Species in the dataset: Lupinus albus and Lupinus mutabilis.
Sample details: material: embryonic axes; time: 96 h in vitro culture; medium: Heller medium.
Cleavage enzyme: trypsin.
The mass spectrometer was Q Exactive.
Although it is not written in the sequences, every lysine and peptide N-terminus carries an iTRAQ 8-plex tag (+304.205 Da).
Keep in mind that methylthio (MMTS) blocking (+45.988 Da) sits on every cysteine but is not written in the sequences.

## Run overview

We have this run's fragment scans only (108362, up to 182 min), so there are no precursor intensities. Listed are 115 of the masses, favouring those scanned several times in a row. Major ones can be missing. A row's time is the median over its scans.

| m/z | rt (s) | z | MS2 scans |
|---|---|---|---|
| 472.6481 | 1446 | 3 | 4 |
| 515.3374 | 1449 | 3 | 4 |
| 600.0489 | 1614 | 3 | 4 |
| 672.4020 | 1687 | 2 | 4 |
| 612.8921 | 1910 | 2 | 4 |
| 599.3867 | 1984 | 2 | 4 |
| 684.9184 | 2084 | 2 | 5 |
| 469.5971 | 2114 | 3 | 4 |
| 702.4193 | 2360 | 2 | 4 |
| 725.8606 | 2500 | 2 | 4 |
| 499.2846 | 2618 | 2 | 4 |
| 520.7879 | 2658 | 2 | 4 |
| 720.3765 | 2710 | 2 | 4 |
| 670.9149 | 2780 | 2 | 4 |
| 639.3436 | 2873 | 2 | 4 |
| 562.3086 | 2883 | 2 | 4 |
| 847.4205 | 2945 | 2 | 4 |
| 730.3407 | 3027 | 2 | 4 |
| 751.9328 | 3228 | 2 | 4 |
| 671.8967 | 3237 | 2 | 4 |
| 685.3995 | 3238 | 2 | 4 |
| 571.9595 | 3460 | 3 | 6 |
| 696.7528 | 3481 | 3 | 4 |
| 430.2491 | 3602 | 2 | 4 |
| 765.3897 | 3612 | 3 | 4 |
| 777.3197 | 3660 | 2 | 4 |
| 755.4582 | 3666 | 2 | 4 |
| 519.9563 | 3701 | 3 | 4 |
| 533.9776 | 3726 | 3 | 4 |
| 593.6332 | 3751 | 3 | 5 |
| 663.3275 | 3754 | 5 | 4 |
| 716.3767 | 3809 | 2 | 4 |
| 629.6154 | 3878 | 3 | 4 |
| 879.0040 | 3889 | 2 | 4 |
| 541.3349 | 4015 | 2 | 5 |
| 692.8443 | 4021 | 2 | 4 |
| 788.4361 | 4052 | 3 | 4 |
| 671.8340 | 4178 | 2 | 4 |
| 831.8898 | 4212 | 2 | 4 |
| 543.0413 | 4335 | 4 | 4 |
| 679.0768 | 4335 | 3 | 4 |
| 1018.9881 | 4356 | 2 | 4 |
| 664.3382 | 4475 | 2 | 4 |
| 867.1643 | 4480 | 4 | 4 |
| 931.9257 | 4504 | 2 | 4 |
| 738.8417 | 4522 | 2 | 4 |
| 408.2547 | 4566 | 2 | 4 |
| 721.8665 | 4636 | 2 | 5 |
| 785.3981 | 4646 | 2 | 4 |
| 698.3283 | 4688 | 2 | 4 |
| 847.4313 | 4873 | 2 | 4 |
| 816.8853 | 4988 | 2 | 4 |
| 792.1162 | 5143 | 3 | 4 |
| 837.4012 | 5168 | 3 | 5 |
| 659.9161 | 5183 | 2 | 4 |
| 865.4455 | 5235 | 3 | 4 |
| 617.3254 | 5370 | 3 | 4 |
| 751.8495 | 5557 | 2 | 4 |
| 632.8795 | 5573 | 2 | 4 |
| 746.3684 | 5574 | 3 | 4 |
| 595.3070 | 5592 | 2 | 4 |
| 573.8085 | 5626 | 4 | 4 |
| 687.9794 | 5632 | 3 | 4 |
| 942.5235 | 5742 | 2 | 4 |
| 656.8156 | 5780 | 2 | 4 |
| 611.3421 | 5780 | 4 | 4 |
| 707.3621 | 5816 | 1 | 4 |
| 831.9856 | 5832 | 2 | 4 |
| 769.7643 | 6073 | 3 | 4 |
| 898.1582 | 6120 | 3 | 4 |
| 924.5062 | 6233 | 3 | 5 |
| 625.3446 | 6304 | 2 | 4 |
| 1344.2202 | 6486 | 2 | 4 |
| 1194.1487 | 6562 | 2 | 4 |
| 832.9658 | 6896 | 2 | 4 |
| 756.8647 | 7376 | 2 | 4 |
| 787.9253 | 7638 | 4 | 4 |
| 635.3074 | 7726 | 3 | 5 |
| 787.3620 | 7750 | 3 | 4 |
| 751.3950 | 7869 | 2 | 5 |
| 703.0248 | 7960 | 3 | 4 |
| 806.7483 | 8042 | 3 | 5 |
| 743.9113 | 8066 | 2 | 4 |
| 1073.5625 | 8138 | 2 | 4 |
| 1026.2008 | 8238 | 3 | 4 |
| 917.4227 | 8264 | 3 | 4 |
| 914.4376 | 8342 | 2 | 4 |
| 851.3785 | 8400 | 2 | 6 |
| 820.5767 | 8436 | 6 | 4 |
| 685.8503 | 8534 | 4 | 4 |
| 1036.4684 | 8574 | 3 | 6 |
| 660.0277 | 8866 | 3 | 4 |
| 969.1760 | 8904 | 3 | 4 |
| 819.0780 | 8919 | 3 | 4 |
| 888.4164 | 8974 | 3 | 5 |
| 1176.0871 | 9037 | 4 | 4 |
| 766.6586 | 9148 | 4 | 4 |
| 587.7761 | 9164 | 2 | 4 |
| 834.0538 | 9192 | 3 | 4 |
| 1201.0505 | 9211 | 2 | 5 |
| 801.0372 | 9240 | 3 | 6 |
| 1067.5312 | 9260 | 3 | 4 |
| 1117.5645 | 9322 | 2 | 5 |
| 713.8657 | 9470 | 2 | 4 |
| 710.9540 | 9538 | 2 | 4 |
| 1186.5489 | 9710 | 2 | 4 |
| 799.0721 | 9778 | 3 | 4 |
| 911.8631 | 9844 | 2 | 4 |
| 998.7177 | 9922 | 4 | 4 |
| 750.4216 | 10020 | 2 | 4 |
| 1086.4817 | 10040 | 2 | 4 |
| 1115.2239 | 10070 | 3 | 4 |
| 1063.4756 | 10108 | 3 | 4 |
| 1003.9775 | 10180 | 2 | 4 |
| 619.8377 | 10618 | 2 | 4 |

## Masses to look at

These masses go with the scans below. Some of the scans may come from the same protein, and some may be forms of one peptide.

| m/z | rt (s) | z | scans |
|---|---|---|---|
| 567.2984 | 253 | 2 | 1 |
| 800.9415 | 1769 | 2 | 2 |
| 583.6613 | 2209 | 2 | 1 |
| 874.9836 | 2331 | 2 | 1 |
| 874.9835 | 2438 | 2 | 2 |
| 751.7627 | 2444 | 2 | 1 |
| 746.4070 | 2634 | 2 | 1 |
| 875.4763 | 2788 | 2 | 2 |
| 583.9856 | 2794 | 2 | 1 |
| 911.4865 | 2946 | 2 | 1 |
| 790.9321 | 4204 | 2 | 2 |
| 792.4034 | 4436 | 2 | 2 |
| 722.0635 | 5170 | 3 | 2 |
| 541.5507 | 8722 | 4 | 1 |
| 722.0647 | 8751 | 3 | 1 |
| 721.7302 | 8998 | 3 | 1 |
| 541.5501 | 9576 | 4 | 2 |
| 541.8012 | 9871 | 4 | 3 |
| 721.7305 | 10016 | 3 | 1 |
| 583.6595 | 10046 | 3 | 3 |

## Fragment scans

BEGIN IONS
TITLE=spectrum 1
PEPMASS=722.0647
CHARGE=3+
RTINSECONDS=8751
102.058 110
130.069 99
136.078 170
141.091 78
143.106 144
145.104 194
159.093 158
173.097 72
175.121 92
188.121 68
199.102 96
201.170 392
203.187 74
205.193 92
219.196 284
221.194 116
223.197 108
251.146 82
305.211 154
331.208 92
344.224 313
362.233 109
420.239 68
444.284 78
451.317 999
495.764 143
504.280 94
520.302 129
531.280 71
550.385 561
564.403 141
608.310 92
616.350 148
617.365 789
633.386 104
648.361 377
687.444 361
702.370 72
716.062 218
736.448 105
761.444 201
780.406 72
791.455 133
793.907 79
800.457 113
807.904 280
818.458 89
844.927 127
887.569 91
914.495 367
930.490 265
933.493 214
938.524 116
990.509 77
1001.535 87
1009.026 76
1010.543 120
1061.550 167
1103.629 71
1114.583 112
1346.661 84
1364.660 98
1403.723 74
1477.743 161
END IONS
Top hit: GSAQLGDGASESLHVK
Estimated probability: 99%
Assigned peaks:
305.211,intact tag
344.224,y3++
362.233,b1+
444.284,y5++
451.317,y1+
520.302,b3+
550.385,y2+
616.350,y9++
648.361,b4+
687.444,y3+
702.370,y11++
716.062,precursor-H2O+++
761.444,b5+
800.457,b6-H2O+
807.904,b14++
818.458,b6+
933.493,b7+
990.509,b8+
1061.550,b9+
1103.629,y7+
1364.660,b12+
1477.743,b13+

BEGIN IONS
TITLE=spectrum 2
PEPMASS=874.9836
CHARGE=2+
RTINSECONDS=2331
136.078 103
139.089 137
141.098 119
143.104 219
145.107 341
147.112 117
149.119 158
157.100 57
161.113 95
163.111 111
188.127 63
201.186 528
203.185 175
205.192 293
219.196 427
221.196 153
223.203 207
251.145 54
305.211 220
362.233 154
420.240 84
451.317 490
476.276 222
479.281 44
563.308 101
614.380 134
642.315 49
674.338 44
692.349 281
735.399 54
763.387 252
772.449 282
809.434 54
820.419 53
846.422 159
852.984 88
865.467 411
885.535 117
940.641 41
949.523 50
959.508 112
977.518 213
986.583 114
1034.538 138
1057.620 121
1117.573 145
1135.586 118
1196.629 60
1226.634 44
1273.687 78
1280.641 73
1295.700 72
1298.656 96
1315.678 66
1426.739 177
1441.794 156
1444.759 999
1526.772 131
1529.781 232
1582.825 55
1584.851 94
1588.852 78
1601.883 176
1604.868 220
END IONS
Top hit: GNSEATLGTYK
Estimated probability: 99%
Assigned peaks:
305.211,intact tag
362.233,b1+
451.317,y1+
476.276,b2+
563.308,b3+
614.380,y2+
674.338,b4-H2O+
692.349,b4+
763.387,b5+
772.449,y4+
846.422,b6-H2O+
885.535,y5+
949.523,a7+
959.508,b7-H2O+
977.518,b7+
986.583,y6+
1034.538,b8+
1057.620,y7+
1117.573,b9-H2O+
1135.586,b9+
1273.687,y9+
1280.641,b10-H2O+
1298.656,b10+

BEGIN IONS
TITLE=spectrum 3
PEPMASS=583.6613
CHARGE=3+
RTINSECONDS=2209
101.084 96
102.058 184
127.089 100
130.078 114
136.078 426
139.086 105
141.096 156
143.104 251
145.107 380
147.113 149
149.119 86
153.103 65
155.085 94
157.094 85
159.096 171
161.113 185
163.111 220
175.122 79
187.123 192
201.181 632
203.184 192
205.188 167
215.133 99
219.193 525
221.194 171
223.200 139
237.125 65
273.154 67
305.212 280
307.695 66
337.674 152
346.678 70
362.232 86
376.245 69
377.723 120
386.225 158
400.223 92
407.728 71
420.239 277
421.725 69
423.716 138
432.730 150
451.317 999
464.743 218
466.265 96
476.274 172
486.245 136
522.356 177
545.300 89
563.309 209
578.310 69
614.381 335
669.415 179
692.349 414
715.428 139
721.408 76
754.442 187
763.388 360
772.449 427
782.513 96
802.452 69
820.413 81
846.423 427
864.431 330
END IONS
The same neutral mass as scan 2, in a different charge state, but 2 min earlier. Recurring here: scan 2's b1+, b2+, b3+, b4+, b5+, y1+, y2+ and y4+.
Top hit: GNSEATLGTYK
Estimated probability: 99%
Assigned peaks:
136.078,Imm-Y
305.212,intact tag
307.695,y2++
362.232,b1+
377.723,y4-H2O++
451.317,y1+
476.274,b2+
545.300,b3-H2O+
563.309,b3+
614.381,y2+
692.349,b4+
715.428,y3+
754.442,y4-H2O+
763.388,b5+
772.449,y4+
846.423,b6-H2O+
864.431,b6+

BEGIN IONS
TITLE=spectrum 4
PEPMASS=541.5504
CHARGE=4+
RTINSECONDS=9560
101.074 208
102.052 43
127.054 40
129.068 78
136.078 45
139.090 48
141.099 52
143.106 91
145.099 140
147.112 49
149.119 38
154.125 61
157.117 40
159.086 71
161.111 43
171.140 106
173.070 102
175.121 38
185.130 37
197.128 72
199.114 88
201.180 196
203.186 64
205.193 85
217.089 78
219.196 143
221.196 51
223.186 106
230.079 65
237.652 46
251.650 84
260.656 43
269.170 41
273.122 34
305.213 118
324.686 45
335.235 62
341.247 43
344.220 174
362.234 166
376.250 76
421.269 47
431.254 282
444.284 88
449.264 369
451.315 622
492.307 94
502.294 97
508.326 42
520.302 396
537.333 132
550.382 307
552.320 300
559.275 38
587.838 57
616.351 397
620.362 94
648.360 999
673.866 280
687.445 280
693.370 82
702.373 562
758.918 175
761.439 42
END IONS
Top hit: GSAELGEGAAESLHVK
Estimated probability: 90%
Assigned peaks:
305.213,intact tag
344.220,y3++
362.234,b1+
421.269,a2+
431.254,b2-H2O+
444.284,y5++
449.264,b2+
451.315,y1+
492.307,a3+
502.294,b3-H2O+
520.302,b3+
550.382,y2+
687.445,y3+

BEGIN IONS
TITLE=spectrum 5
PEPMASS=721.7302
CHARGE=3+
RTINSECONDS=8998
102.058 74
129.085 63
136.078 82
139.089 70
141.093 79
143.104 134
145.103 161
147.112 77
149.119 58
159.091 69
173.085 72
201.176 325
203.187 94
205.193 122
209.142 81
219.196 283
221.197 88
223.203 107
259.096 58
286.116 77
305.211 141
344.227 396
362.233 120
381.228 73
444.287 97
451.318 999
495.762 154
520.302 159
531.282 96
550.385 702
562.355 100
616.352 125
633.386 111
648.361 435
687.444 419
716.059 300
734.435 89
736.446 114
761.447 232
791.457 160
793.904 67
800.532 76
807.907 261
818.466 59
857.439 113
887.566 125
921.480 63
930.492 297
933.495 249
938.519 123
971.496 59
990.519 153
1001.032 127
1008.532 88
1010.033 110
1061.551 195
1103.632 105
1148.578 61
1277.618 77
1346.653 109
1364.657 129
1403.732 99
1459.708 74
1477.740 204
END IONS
The same neutral mass as scan 4, at another charge, but 9 min earlier. The peaks in common include that scan's b1+, b3+, y1+, y2+, y3+, y3++ and y5++.
Top hit: GSAELGEGAAESLHVK
Estimated probability: 90%
Assigned peaks:
305.211,intact tag
344.227,y3++
362.233,b1+
444.287,y5++
451.318,y1+
520.302,b3+
550.385,y2+
687.444,y3+
716.059,precursor-NH3+++
800.532,y4+
887.566,y5+
930.492,b7-H2O+

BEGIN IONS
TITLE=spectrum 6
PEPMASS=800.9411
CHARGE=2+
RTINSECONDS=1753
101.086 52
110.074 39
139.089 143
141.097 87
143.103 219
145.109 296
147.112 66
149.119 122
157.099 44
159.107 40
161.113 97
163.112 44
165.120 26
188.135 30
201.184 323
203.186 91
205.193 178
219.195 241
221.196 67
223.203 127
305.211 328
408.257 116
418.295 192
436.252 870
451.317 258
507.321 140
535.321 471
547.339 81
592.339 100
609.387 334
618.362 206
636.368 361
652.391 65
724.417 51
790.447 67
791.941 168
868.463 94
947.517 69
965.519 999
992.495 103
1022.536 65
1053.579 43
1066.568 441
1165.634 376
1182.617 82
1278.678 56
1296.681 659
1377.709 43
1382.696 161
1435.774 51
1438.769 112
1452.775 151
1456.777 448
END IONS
Top hit: MVTPGSDSAK
Estimated probability: 99%
Assigned peaks:
305.211,intact tag
408.257,a1+
436.252,b1+
451.317,y1+
507.321,a2+
535.321,b2+
609.387,y3+
618.362,b3-H2O+
636.368,b3+
724.417,y4+
790.447,b5+
791.941,precursor-H2O++
868.463,y6+
965.519,y7+
992.495,b7+
1066.568,y8+
1165.634,y9+

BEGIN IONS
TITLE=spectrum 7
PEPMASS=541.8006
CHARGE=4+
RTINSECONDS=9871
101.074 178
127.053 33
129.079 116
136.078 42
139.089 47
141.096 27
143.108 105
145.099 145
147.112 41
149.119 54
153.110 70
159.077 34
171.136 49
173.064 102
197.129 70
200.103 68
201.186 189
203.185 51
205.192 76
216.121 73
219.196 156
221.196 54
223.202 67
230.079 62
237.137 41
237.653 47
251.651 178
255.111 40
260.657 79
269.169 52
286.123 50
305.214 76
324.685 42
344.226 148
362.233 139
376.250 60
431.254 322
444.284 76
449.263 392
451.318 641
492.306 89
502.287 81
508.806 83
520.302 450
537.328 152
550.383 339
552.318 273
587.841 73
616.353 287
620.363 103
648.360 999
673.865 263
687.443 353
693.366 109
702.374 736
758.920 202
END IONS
Same neutral mass as scan 1, in a different charge state, but 19 min later. Shared peaks include that scan's b4+, y1+, y2+, y3+, y3++, y5++, y9++ and y11++.
Top hit: GSAQLGDGASESLHVK
Estimated probability: 99%
Assigned peaks:
159.077,int SA
200.103,int AQ
230.079,int GDG
305.214,intact tag
344.226,y3++
362.233,b1+
431.254,b2-H2O+
444.284,y5++
449.263,b2+
451.318,y1+
492.306,a3+
502.287,b3-H2O+
508.806,y6++
520.302,b3+
550.383,y2+
552.318,y7++
587.841,y8++
616.353,y9++
620.363,a4+
648.360,b4+
673.865,y10++
687.443,y3+
693.366,y11-H2O++
702.374,y11++
758.920,y12++

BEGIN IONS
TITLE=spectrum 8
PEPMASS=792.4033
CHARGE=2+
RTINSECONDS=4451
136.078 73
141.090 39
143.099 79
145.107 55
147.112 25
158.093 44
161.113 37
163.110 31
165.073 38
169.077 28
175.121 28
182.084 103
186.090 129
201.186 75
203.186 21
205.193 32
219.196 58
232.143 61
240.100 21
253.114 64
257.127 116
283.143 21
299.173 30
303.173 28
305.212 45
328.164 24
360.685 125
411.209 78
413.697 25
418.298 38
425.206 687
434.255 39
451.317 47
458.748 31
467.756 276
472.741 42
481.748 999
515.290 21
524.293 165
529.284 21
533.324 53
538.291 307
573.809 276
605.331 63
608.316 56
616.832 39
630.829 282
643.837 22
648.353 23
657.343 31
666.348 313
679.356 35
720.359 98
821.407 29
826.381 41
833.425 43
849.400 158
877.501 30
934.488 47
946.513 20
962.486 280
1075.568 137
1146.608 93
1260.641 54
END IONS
Top hit: YHDELIANAAY
Estimated probability: 99%
Assigned peaks:
136.078,Imm-Y
182.084,y1+
253.114,y2+
299.173,int IAN
305.212,intact tag
328.164,int ANAA
472.741,b5-H2O++
481.748,b5++
529.284,b6-H2O++
538.291,b6++
573.809,b7++
605.331,b2+
630.829,b8++
657.343,b9-H2O++
666.348,b9++
720.359,b3+
821.407,a4+
849.400,b4+
934.488,a5+
962.486,b5+
1075.568,b6+
1146.608,b7+
1260.641,b8+

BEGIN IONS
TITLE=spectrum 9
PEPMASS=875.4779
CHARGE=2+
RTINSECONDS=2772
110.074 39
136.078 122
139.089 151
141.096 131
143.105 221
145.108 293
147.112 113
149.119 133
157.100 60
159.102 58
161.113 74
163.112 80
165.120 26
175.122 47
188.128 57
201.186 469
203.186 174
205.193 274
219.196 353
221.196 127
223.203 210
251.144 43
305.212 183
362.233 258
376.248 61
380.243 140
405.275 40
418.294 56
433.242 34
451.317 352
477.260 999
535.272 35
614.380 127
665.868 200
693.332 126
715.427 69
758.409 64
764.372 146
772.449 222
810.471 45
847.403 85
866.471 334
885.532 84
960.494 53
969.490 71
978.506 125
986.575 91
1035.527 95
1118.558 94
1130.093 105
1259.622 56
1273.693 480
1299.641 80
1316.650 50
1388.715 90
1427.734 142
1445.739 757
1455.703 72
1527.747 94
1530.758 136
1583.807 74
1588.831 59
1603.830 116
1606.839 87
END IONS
Against scan 3, the neutral mass is about 0.98 Da heavier. Recurring here: that scan's b1+, y1+, y2+, y3+ and y4+. Moved by the same mass: scan 3's b2+ to 477.260, b4+ to 693.332, b5+ to 764.372.
Top hit: GN(deam)SEATLGTYK
Estimated probability: 99%
Assigned peaks:
305.212,intact tag
362.233,b1+
451.317,y1+
477.260,b2+
614.380,y2+
693.332,b4+
715.427,y3+
764.372,b5+
772.449,y4+
847.403,b6-H2O+
866.471,precursor-H2O++
885.532,y5+
960.494,b7-H2O+
978.506,b7+
986.575,y6+
1035.527,b8+
1118.558,b9-H2O+
1273.693,y9+
1299.641,b10+
1388.715,y10+

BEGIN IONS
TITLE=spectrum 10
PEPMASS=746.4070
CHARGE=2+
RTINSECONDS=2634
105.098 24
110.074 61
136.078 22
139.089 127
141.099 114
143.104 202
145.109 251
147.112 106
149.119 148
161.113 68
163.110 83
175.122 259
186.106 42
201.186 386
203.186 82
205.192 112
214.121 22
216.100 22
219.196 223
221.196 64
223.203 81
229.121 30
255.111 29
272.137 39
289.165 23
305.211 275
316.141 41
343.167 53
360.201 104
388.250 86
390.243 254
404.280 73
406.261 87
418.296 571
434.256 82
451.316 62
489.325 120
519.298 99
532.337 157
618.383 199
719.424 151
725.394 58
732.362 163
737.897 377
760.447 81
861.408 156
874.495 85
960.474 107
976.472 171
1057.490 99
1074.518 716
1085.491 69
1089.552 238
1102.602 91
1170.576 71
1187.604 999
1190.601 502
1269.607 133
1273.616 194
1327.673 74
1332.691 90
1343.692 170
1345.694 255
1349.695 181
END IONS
Top hit: INVENVETNR
Estimated probability: 99%
Assigned peaks:
175.122,y1+
272.137,y2-NH3+
289.165,y2+
305.211,intact tag
418.296,b1+
532.337,b2+
732.362,y6+
737.897,precursor-NH3++
760.447,b4+
861.408,y7+
874.495,b5+
960.474,y8+
1057.490,y9-NH3+
1074.518,y9+
1102.602,b7+

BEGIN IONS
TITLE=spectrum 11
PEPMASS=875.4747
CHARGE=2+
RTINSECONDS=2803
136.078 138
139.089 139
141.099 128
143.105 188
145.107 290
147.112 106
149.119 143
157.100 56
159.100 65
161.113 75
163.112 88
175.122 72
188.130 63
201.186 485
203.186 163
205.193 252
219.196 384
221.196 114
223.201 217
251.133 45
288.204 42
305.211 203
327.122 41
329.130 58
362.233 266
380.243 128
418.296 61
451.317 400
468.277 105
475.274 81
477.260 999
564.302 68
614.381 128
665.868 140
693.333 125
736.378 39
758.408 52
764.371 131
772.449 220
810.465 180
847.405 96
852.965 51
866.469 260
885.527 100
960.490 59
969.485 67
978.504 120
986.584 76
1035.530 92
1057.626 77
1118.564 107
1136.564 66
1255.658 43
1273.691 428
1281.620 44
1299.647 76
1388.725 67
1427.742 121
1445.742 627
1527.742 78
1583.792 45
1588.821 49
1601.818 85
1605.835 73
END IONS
Same precursor as scan 9. Recurring here: that scan's b10+, y1+, y2+, y4+, y5+, y6+, y9+ and y10+.
Top hit: GN(deam)SEATLGTYK
Estimated probability: 99%
Assigned peaks:
136.078,Imm-Y
305.211,intact tag
362.233,b1+
451.317,y1+
477.260,b2+
614.381,y2+
693.333,b4+
736.378,a5+
764.371,b5+
772.449,y4+
847.405,b6-H2O+
866.469,precursor-H2O++
885.527,y5+
960.490,b7-H2O+
978.504,b7+
986.584,y6+
1035.530,b8+
1057.626,y7+
1118.564,b9-H2O+
1136.564,b9+
1273.691,y9+
1281.620,b10-H2O+
1299.647,b10+
1388.725,y10+

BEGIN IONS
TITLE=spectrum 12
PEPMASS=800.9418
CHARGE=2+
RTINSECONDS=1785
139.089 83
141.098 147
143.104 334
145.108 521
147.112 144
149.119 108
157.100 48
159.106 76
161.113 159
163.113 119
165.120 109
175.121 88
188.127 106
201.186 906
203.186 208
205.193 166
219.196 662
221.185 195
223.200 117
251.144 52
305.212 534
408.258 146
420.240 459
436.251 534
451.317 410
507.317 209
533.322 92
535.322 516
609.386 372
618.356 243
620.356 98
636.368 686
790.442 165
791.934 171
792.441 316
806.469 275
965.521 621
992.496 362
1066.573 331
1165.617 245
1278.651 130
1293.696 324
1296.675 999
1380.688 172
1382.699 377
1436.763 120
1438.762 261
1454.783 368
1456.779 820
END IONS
Same precursor as scan 6. The peaks in common include scan 6's b2+, b3+, b5+, b7+, y1+, y3+, y7+ and y8+.
Top hit: MVTPGSDSAK
Estimated probability: 99%
Assigned peaks:
305.212,intact tag
408.258,a1+
436.251,b1+
451.317,y1+
535.322,b2+
609.386,y3+
618.356,b3-H2O+
636.368,b3+
790.442,b5+
791.934,precursor-H2O++
792.441,precursor-H2O++ isotope
965.521,y7+
992.496,b7+
1066.573,y8+

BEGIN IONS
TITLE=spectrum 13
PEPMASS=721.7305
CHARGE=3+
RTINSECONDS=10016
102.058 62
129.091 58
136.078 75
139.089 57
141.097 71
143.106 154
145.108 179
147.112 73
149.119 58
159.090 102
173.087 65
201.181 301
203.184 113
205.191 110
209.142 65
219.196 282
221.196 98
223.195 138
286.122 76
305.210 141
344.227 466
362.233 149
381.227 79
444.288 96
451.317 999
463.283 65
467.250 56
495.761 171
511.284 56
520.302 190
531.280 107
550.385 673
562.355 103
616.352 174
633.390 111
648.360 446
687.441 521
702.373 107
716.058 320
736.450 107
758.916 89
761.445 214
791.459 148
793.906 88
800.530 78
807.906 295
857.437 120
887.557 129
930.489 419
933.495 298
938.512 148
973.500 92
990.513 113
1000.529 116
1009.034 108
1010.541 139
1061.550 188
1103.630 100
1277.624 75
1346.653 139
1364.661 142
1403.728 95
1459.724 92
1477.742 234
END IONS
Same precursor as scan 5, but 17 min later. Shared peaks include that scan's b3+, y1+, y2+, y3+, y3++, y4+, y5+ and y5++.
Top hit: GSAELGEGAAESLHVK
Estimated probability: 85%
Assigned peaks:
305.210,intact tag
344.227,y3++
362.233,b1+
444.288,y5++
451.317,y1+
520.302,b3+
550.385,y2+
687.441,y3+
716.058,precursor-NH3+++
800.530,y4+
887.557,y5+
930.489,b7-H2O+

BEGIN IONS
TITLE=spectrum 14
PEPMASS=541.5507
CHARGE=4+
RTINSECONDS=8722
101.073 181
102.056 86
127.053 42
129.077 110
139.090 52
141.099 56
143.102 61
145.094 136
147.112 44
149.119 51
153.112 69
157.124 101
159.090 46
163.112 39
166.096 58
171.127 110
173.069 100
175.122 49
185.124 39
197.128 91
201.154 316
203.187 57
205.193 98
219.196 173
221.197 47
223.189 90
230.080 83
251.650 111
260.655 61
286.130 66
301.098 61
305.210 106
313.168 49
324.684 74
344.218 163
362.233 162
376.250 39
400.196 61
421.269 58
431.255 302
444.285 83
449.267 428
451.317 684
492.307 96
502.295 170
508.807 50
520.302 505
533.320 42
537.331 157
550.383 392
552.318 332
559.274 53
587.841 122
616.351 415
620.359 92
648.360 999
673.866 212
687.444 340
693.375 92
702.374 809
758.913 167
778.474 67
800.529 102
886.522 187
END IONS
The same precursor as scan 4, but 14 min earlier. Shared peaks include scan 4's b1+, b2+, b3+, y1+, y2+, y3+ and y5++.
Top hit: GSAELGEGAAESLHVK
Estimated probability: 99%
Assigned peaks:
102.056,Imm-E
305.210,intact tag
362.233,b1+
421.269,a2+
431.255,b2-H2O+
444.285,y5++
449.267,b2+
451.317,y1+
492.307,a3+
502.295,b3-H2O+
508.807,y6++
520.302,b3+
550.383,y2+
687.444,y3+
800.529,y4+

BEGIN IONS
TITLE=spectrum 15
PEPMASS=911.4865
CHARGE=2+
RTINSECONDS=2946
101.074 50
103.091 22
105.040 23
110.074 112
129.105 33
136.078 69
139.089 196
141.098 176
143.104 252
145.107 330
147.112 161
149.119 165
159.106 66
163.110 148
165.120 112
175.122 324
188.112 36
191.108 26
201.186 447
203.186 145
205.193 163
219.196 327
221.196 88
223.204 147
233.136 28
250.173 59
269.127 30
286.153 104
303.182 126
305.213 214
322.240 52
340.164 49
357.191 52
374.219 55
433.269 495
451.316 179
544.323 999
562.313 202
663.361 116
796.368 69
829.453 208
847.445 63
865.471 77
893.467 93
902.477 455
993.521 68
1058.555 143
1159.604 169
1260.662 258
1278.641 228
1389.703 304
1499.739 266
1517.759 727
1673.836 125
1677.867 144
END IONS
Top hit: QETTTQGLDGLAQR
Estimated probability: 99%
Assigned peaks:
175.122,y1+
286.153,y2-NH3+
303.182,y2+
305.213,intact tag
357.191,y3-NH3+
374.219,y3+
433.269,b1+
544.323,y5+
562.313,b2+
663.361,b3+
829.453,y8+
847.445,b5-H2O+
865.471,b5+
902.477,precursor-H2O++
993.521,b6+
1058.555,y10+
1159.604,y11+
1260.662,y12+
1278.641,b9+
1389.703,y13+

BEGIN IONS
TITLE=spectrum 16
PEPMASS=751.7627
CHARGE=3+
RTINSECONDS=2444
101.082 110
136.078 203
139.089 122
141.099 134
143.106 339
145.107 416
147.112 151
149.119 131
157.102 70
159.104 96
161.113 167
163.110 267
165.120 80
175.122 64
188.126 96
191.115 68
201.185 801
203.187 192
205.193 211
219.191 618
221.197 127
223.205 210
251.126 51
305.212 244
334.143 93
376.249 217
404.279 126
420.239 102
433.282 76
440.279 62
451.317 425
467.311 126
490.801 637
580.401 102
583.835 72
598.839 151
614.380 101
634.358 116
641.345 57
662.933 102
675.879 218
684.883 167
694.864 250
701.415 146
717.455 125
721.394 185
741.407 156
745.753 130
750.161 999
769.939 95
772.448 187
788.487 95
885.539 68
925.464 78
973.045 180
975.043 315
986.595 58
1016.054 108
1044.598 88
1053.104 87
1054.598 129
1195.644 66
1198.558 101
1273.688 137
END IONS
Compared with scan 9, the neutral mass is about 503.33 Da heavier. Shared peaks include that scan's y1+, y2+, y4+, y5+ and y9+.
Top hit: AKGN(deam)SEATLGTYK
Estimated probability: 98%
Assigned peaks:
136.078,Imm-Y
305.212,intact tag
376.249,b1+
451.317,y1+
490.801,b4++
598.839,b6++
614.380,y2+
634.358,b7++
675.879,b8-H2O++
684.883,b8++
694.864,y10++
745.753,precursor-H2O+++
769.939,b10++
772.448,y4+
885.539,y5+
1273.688,y9+

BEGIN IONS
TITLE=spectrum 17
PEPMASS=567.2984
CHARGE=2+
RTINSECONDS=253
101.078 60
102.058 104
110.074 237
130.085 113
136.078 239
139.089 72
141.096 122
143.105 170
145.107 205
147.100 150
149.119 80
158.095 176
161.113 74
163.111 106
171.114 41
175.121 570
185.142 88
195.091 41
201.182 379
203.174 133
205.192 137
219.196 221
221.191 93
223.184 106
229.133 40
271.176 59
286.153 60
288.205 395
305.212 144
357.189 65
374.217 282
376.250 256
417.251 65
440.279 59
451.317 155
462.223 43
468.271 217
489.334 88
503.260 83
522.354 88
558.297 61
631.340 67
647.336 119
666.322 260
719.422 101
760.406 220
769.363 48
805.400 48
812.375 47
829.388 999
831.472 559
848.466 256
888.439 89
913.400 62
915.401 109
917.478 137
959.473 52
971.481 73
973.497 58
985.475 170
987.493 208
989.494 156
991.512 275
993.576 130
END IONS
Top hit: YYEAGAR
Estimated probability: 98%
Assigned peaks:
136.078,Imm-Y
158.095,y1-NH3+
175.121,y1+
229.133,y2-NH3+
286.153,y3-NH3+
305.212,intact tag
357.189,y4-NH3+
374.217,y4+
440.279,a1+
468.271,b1+
503.260,y5+
558.297,precursor-H2O++
631.340,b2+
666.322,y6+
888.439,b5+
959.473,b6+

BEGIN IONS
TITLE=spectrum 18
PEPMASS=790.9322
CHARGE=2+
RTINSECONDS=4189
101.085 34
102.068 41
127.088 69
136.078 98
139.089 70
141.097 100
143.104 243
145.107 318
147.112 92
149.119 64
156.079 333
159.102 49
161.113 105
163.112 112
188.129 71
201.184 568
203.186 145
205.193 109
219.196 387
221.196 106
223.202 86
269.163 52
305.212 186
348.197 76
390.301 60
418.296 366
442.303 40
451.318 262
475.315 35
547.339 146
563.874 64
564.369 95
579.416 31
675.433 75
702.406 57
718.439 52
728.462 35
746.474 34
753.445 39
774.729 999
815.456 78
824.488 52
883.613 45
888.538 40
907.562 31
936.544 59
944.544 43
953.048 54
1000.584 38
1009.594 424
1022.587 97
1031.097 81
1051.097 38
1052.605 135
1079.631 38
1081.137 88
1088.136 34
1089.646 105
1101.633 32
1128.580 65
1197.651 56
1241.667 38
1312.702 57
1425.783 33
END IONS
Top hit: IGPNEPSELAIH
Estimated probability: 80%
Assigned peaks:
156.079,y1+
269.163,y2+
305.212,intact tag
390.301,a1+
418.296,b1+
475.315,b2+
815.456,b5+
1128.580,b8+
1241.667,b9+
1312.702,b10+
1425.783,b11+

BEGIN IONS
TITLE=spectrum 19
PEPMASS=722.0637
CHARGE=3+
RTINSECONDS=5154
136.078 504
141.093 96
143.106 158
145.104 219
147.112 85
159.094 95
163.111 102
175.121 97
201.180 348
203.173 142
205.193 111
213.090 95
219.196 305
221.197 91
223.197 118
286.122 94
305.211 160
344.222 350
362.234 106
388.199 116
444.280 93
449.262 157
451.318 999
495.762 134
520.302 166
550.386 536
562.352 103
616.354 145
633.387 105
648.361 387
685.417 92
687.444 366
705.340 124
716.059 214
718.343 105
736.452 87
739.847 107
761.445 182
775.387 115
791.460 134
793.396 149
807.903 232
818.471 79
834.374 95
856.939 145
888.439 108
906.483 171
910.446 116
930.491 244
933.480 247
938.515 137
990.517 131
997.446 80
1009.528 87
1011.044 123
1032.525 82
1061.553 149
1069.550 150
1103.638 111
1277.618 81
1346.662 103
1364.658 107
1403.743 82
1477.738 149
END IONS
The same precursor as scan 1, but 60 min earlier. Recurring here: scan 1's b14++, y1+, y2+, y3+, y3++, y5++, y7+ and y9++.
Top hit: GSAQLGDGASESLHVK
Estimated probability: 99%
Assigned peaks:
305.211,intact tag
344.222,y3++
362.234,b1+
444.280,y5++
449.262,b2+
451.318,y1+
520.302,b3+
550.386,y2+
616.354,y9++
648.361,b4+
687.444,y3+
716.059,precursor-H2O+++
761.445,b5+
807.903,b14++
818.471,b6+
990.517,b8+
1061.553,b9+
1103.638,y7+
1277.618,b11+
1364.658,b12+
1403.743,y11+
1477.738,b13+

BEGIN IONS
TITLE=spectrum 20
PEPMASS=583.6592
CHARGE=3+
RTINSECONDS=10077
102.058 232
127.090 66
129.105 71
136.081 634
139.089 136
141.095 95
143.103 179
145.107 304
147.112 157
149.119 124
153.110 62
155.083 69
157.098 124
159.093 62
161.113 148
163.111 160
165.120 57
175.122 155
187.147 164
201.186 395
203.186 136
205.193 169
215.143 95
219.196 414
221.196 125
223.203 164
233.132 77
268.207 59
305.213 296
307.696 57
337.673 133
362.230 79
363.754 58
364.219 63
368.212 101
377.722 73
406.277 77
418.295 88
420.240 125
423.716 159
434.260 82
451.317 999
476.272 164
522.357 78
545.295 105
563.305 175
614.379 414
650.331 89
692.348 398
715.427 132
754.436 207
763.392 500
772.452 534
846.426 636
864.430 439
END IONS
Same neutral mass as scan 2, at another charge, but 129 min later. Recurring here: scan 2's b1+, b2+, b3+, b4+, b5+, y1+, y2+ and y4+.
Top hit: GNSEATLGTYK
Estimated probability: 99%
Assigned peaks:
305.213,intact tag
307.696,y2++
362.230,b1+
377.722,y4-H2O++
434.260,y5-H2O++
451.317,y1+
476.272,b2+
545.295,b3-H2O+
563.305,b3+
614.379,y2+
692.348,b4+
715.427,y3+
754.436,y4-H2O+
763.392,b5+
772.452,y4+
846.426,b6-H2O+
864.430,b6+

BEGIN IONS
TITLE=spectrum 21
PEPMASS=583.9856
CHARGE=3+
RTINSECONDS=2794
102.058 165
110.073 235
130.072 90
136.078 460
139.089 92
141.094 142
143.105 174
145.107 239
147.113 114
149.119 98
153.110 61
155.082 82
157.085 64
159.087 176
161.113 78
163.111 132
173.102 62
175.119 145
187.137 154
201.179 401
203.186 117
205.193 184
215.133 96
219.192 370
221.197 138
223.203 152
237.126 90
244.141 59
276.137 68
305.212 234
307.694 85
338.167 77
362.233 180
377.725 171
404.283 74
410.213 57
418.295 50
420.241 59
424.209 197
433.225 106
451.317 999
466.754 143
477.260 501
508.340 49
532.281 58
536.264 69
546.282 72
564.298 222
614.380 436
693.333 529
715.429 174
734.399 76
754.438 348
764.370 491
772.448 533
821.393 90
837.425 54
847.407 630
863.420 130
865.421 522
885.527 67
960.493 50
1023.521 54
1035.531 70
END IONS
Same neutral mass as scan 11, in a different charge state and at about the same time. Recurring here: scan 11's b2+, b4+, b5+, b8+, y1+, y2+, y4+ and y5+.
Top hit: GN(deam)SEATLGTYK
Estimated probability: 99%
Assigned peaks:
305.212,intact tag
307.694,y2++
362.233,b1+
377.725,y4-H2O++
451.317,y1+
477.260,b2+
546.282,b3-H2O+
614.380,y2+
693.333,b4+
715.429,y3+
754.438,y4-H2O+
764.370,b5+
772.448,y4+
837.425,a6+
847.407,b6-H2O+
865.421,b6+
885.527,y5+
960.493,b7-H2O+
1035.531,b8+

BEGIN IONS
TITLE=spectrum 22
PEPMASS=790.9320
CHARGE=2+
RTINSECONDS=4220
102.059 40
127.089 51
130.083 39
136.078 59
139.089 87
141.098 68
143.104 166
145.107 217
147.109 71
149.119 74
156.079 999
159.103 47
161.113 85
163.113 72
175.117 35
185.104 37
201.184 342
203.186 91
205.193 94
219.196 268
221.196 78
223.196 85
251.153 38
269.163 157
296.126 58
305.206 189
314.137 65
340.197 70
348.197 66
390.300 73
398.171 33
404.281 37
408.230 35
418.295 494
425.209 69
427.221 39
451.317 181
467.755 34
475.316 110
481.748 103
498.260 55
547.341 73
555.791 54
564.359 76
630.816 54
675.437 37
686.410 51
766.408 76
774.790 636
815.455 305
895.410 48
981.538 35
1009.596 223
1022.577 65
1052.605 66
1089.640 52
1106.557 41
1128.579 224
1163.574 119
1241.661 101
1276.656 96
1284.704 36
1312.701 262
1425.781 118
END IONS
Top hit: IGPNEPSELAIH
Estimated probability: 99%
Assigned peaks:
156.079,y1+
269.163,y2+
340.197,y3+
390.300,a1+
418.295,b1+
475.316,b2+
686.410,b4+
766.408,y7+
815.455,b5+
981.538,b7-H2O+
1106.557,y10+
1128.579,b8+
1163.574,y11+
1241.661,b9+
1284.704,a10+
1312.701,b10+
1425.781,b11+

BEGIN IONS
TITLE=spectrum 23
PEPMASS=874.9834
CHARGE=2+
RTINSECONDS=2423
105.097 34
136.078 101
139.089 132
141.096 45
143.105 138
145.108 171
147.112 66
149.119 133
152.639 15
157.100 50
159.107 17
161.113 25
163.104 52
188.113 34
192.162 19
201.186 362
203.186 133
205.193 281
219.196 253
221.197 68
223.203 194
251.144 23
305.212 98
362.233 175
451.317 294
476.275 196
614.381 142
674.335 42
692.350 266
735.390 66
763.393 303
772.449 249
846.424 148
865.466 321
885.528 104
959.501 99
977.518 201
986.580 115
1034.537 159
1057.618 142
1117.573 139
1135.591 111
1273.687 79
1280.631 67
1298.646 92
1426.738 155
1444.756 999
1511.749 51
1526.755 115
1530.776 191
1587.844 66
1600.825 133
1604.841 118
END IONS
The same precursor as scan 2, but 2 min later. The peaks in common include that scan's b10+, y1+, y2+, y4+, y5+, y6+, y7+ and y9+.
Top hit: GNSEATLGTYK
Estimated probability: 99%
Assigned peaks:
136.078,Imm-Y
305.212,intact tag
362.233,b1+
451.317,y1+
476.275,b2+
614.381,y2+
674.335,b4-H2O+
692.350,b4+
735.390,a5+
763.393,b5+
772.449,y4+
846.424,b6-H2O+
885.528,y5+
959.501,b7-H2O+
977.518,b7+
986.580,y6+
1034.537,b8+
1057.618,y7+
1117.573,b9-H2O+
1135.591,b9+
1273.687,y9+
1280.631,b10-H2O+
1298.646,b10+

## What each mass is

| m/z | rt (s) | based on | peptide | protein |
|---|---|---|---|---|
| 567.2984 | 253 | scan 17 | YYEAGAR | Fructose-bisphosphate aldolase (A0A6A4PAK5) |
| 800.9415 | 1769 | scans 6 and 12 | MVTPGSDSAK | Fructose-bisphosphate aldolase (A0A6A4PAK5) |
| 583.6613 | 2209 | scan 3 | GNSEATLGTYK | Fructose-bisphosphate aldolase (A0A6A4PAK5) |
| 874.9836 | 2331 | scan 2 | GNSEATLGTYK | Fructose-bisphosphate aldolase (A0A6A4PAK5) |
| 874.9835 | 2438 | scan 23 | GNSEATLGTYK | Fructose-bisphosphate aldolase (A0A6A4PAK5) |
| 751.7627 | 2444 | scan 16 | AKGN(deam)SEATLGTYK | Fructose-bisphosphate aldolase (A0A6A4PAK5) |
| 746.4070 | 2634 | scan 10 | INVENVETNR | Fructose-bisphosphate aldolase (A0A6A4PAK5) |
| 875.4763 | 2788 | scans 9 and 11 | GN(deam)SEATLGTYK | Fructose-bisphosphate aldolase (A0A6A4PAK5) |
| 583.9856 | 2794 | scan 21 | GN(deam)SEATLGTYK | Fructose-bisphosphate aldolase (A0A6A4PAK5) |
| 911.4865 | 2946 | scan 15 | QETTTQGLDGLAQR | Fructose-bisphosphate aldolase (A0A6A4PAK5) |
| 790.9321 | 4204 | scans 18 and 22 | IGPNEPSELAIH | Fructose-bisphosphate aldolase (A0A6A4PAK5) |
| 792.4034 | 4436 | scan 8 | YHDELIANAAY | Fructose-bisphosphate aldolase (A0A6A4PAK5) |
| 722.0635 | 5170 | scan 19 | GSAQLGDGASESLHVK | Fructose-bisphosphate aldolase (A0A6A4PAK5) |
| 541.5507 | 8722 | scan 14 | GSAELGEGAAESLHVK | a variant or close relative of Fructose-bisphosphate aldolase (A0A6A4PAK5) |
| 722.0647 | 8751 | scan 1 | GSAQLGDGASESLHVK | Fructose-bisphosphate aldolase (A0A6A4PAK5) |
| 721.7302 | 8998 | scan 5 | GSAELGEGAAESLHVK | a variant or close relative of Fructose-bisphosphate aldolase (A0A6A4PAK5) |
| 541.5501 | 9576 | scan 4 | GSAELGEGAAESLHVK | a variant or close relative of Fructose-bisphosphate aldolase (A0A6A4PAK5) |
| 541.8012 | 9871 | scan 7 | GSAQLGDGASESLHVK | Fructose-bisphosphate aldolase (A0A6A4PAK5) |
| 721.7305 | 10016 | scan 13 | GSAELGEGAAESLHVK | a variant or close relative of Fructose-bisphosphate aldolase (A0A6A4PAK5) |
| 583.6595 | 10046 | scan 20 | GNSEATLGTYK | Fructose-bisphosphate aldolase (A0A6A4PAK5) |

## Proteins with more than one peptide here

- Scans 1, 2, 3, 4, 5, 6, 7, 8, 9, 10, 11, 12, 13, 14, 15, 16, 17, 19, 20, 21, 22 and 23: 10 peptides of Fructose-bisphosphate aldolase (Lalb_Chr17g0344841, A0A6A4PAK5, Lupinus albus) or of its close relatives. Scan 18 may belong here too.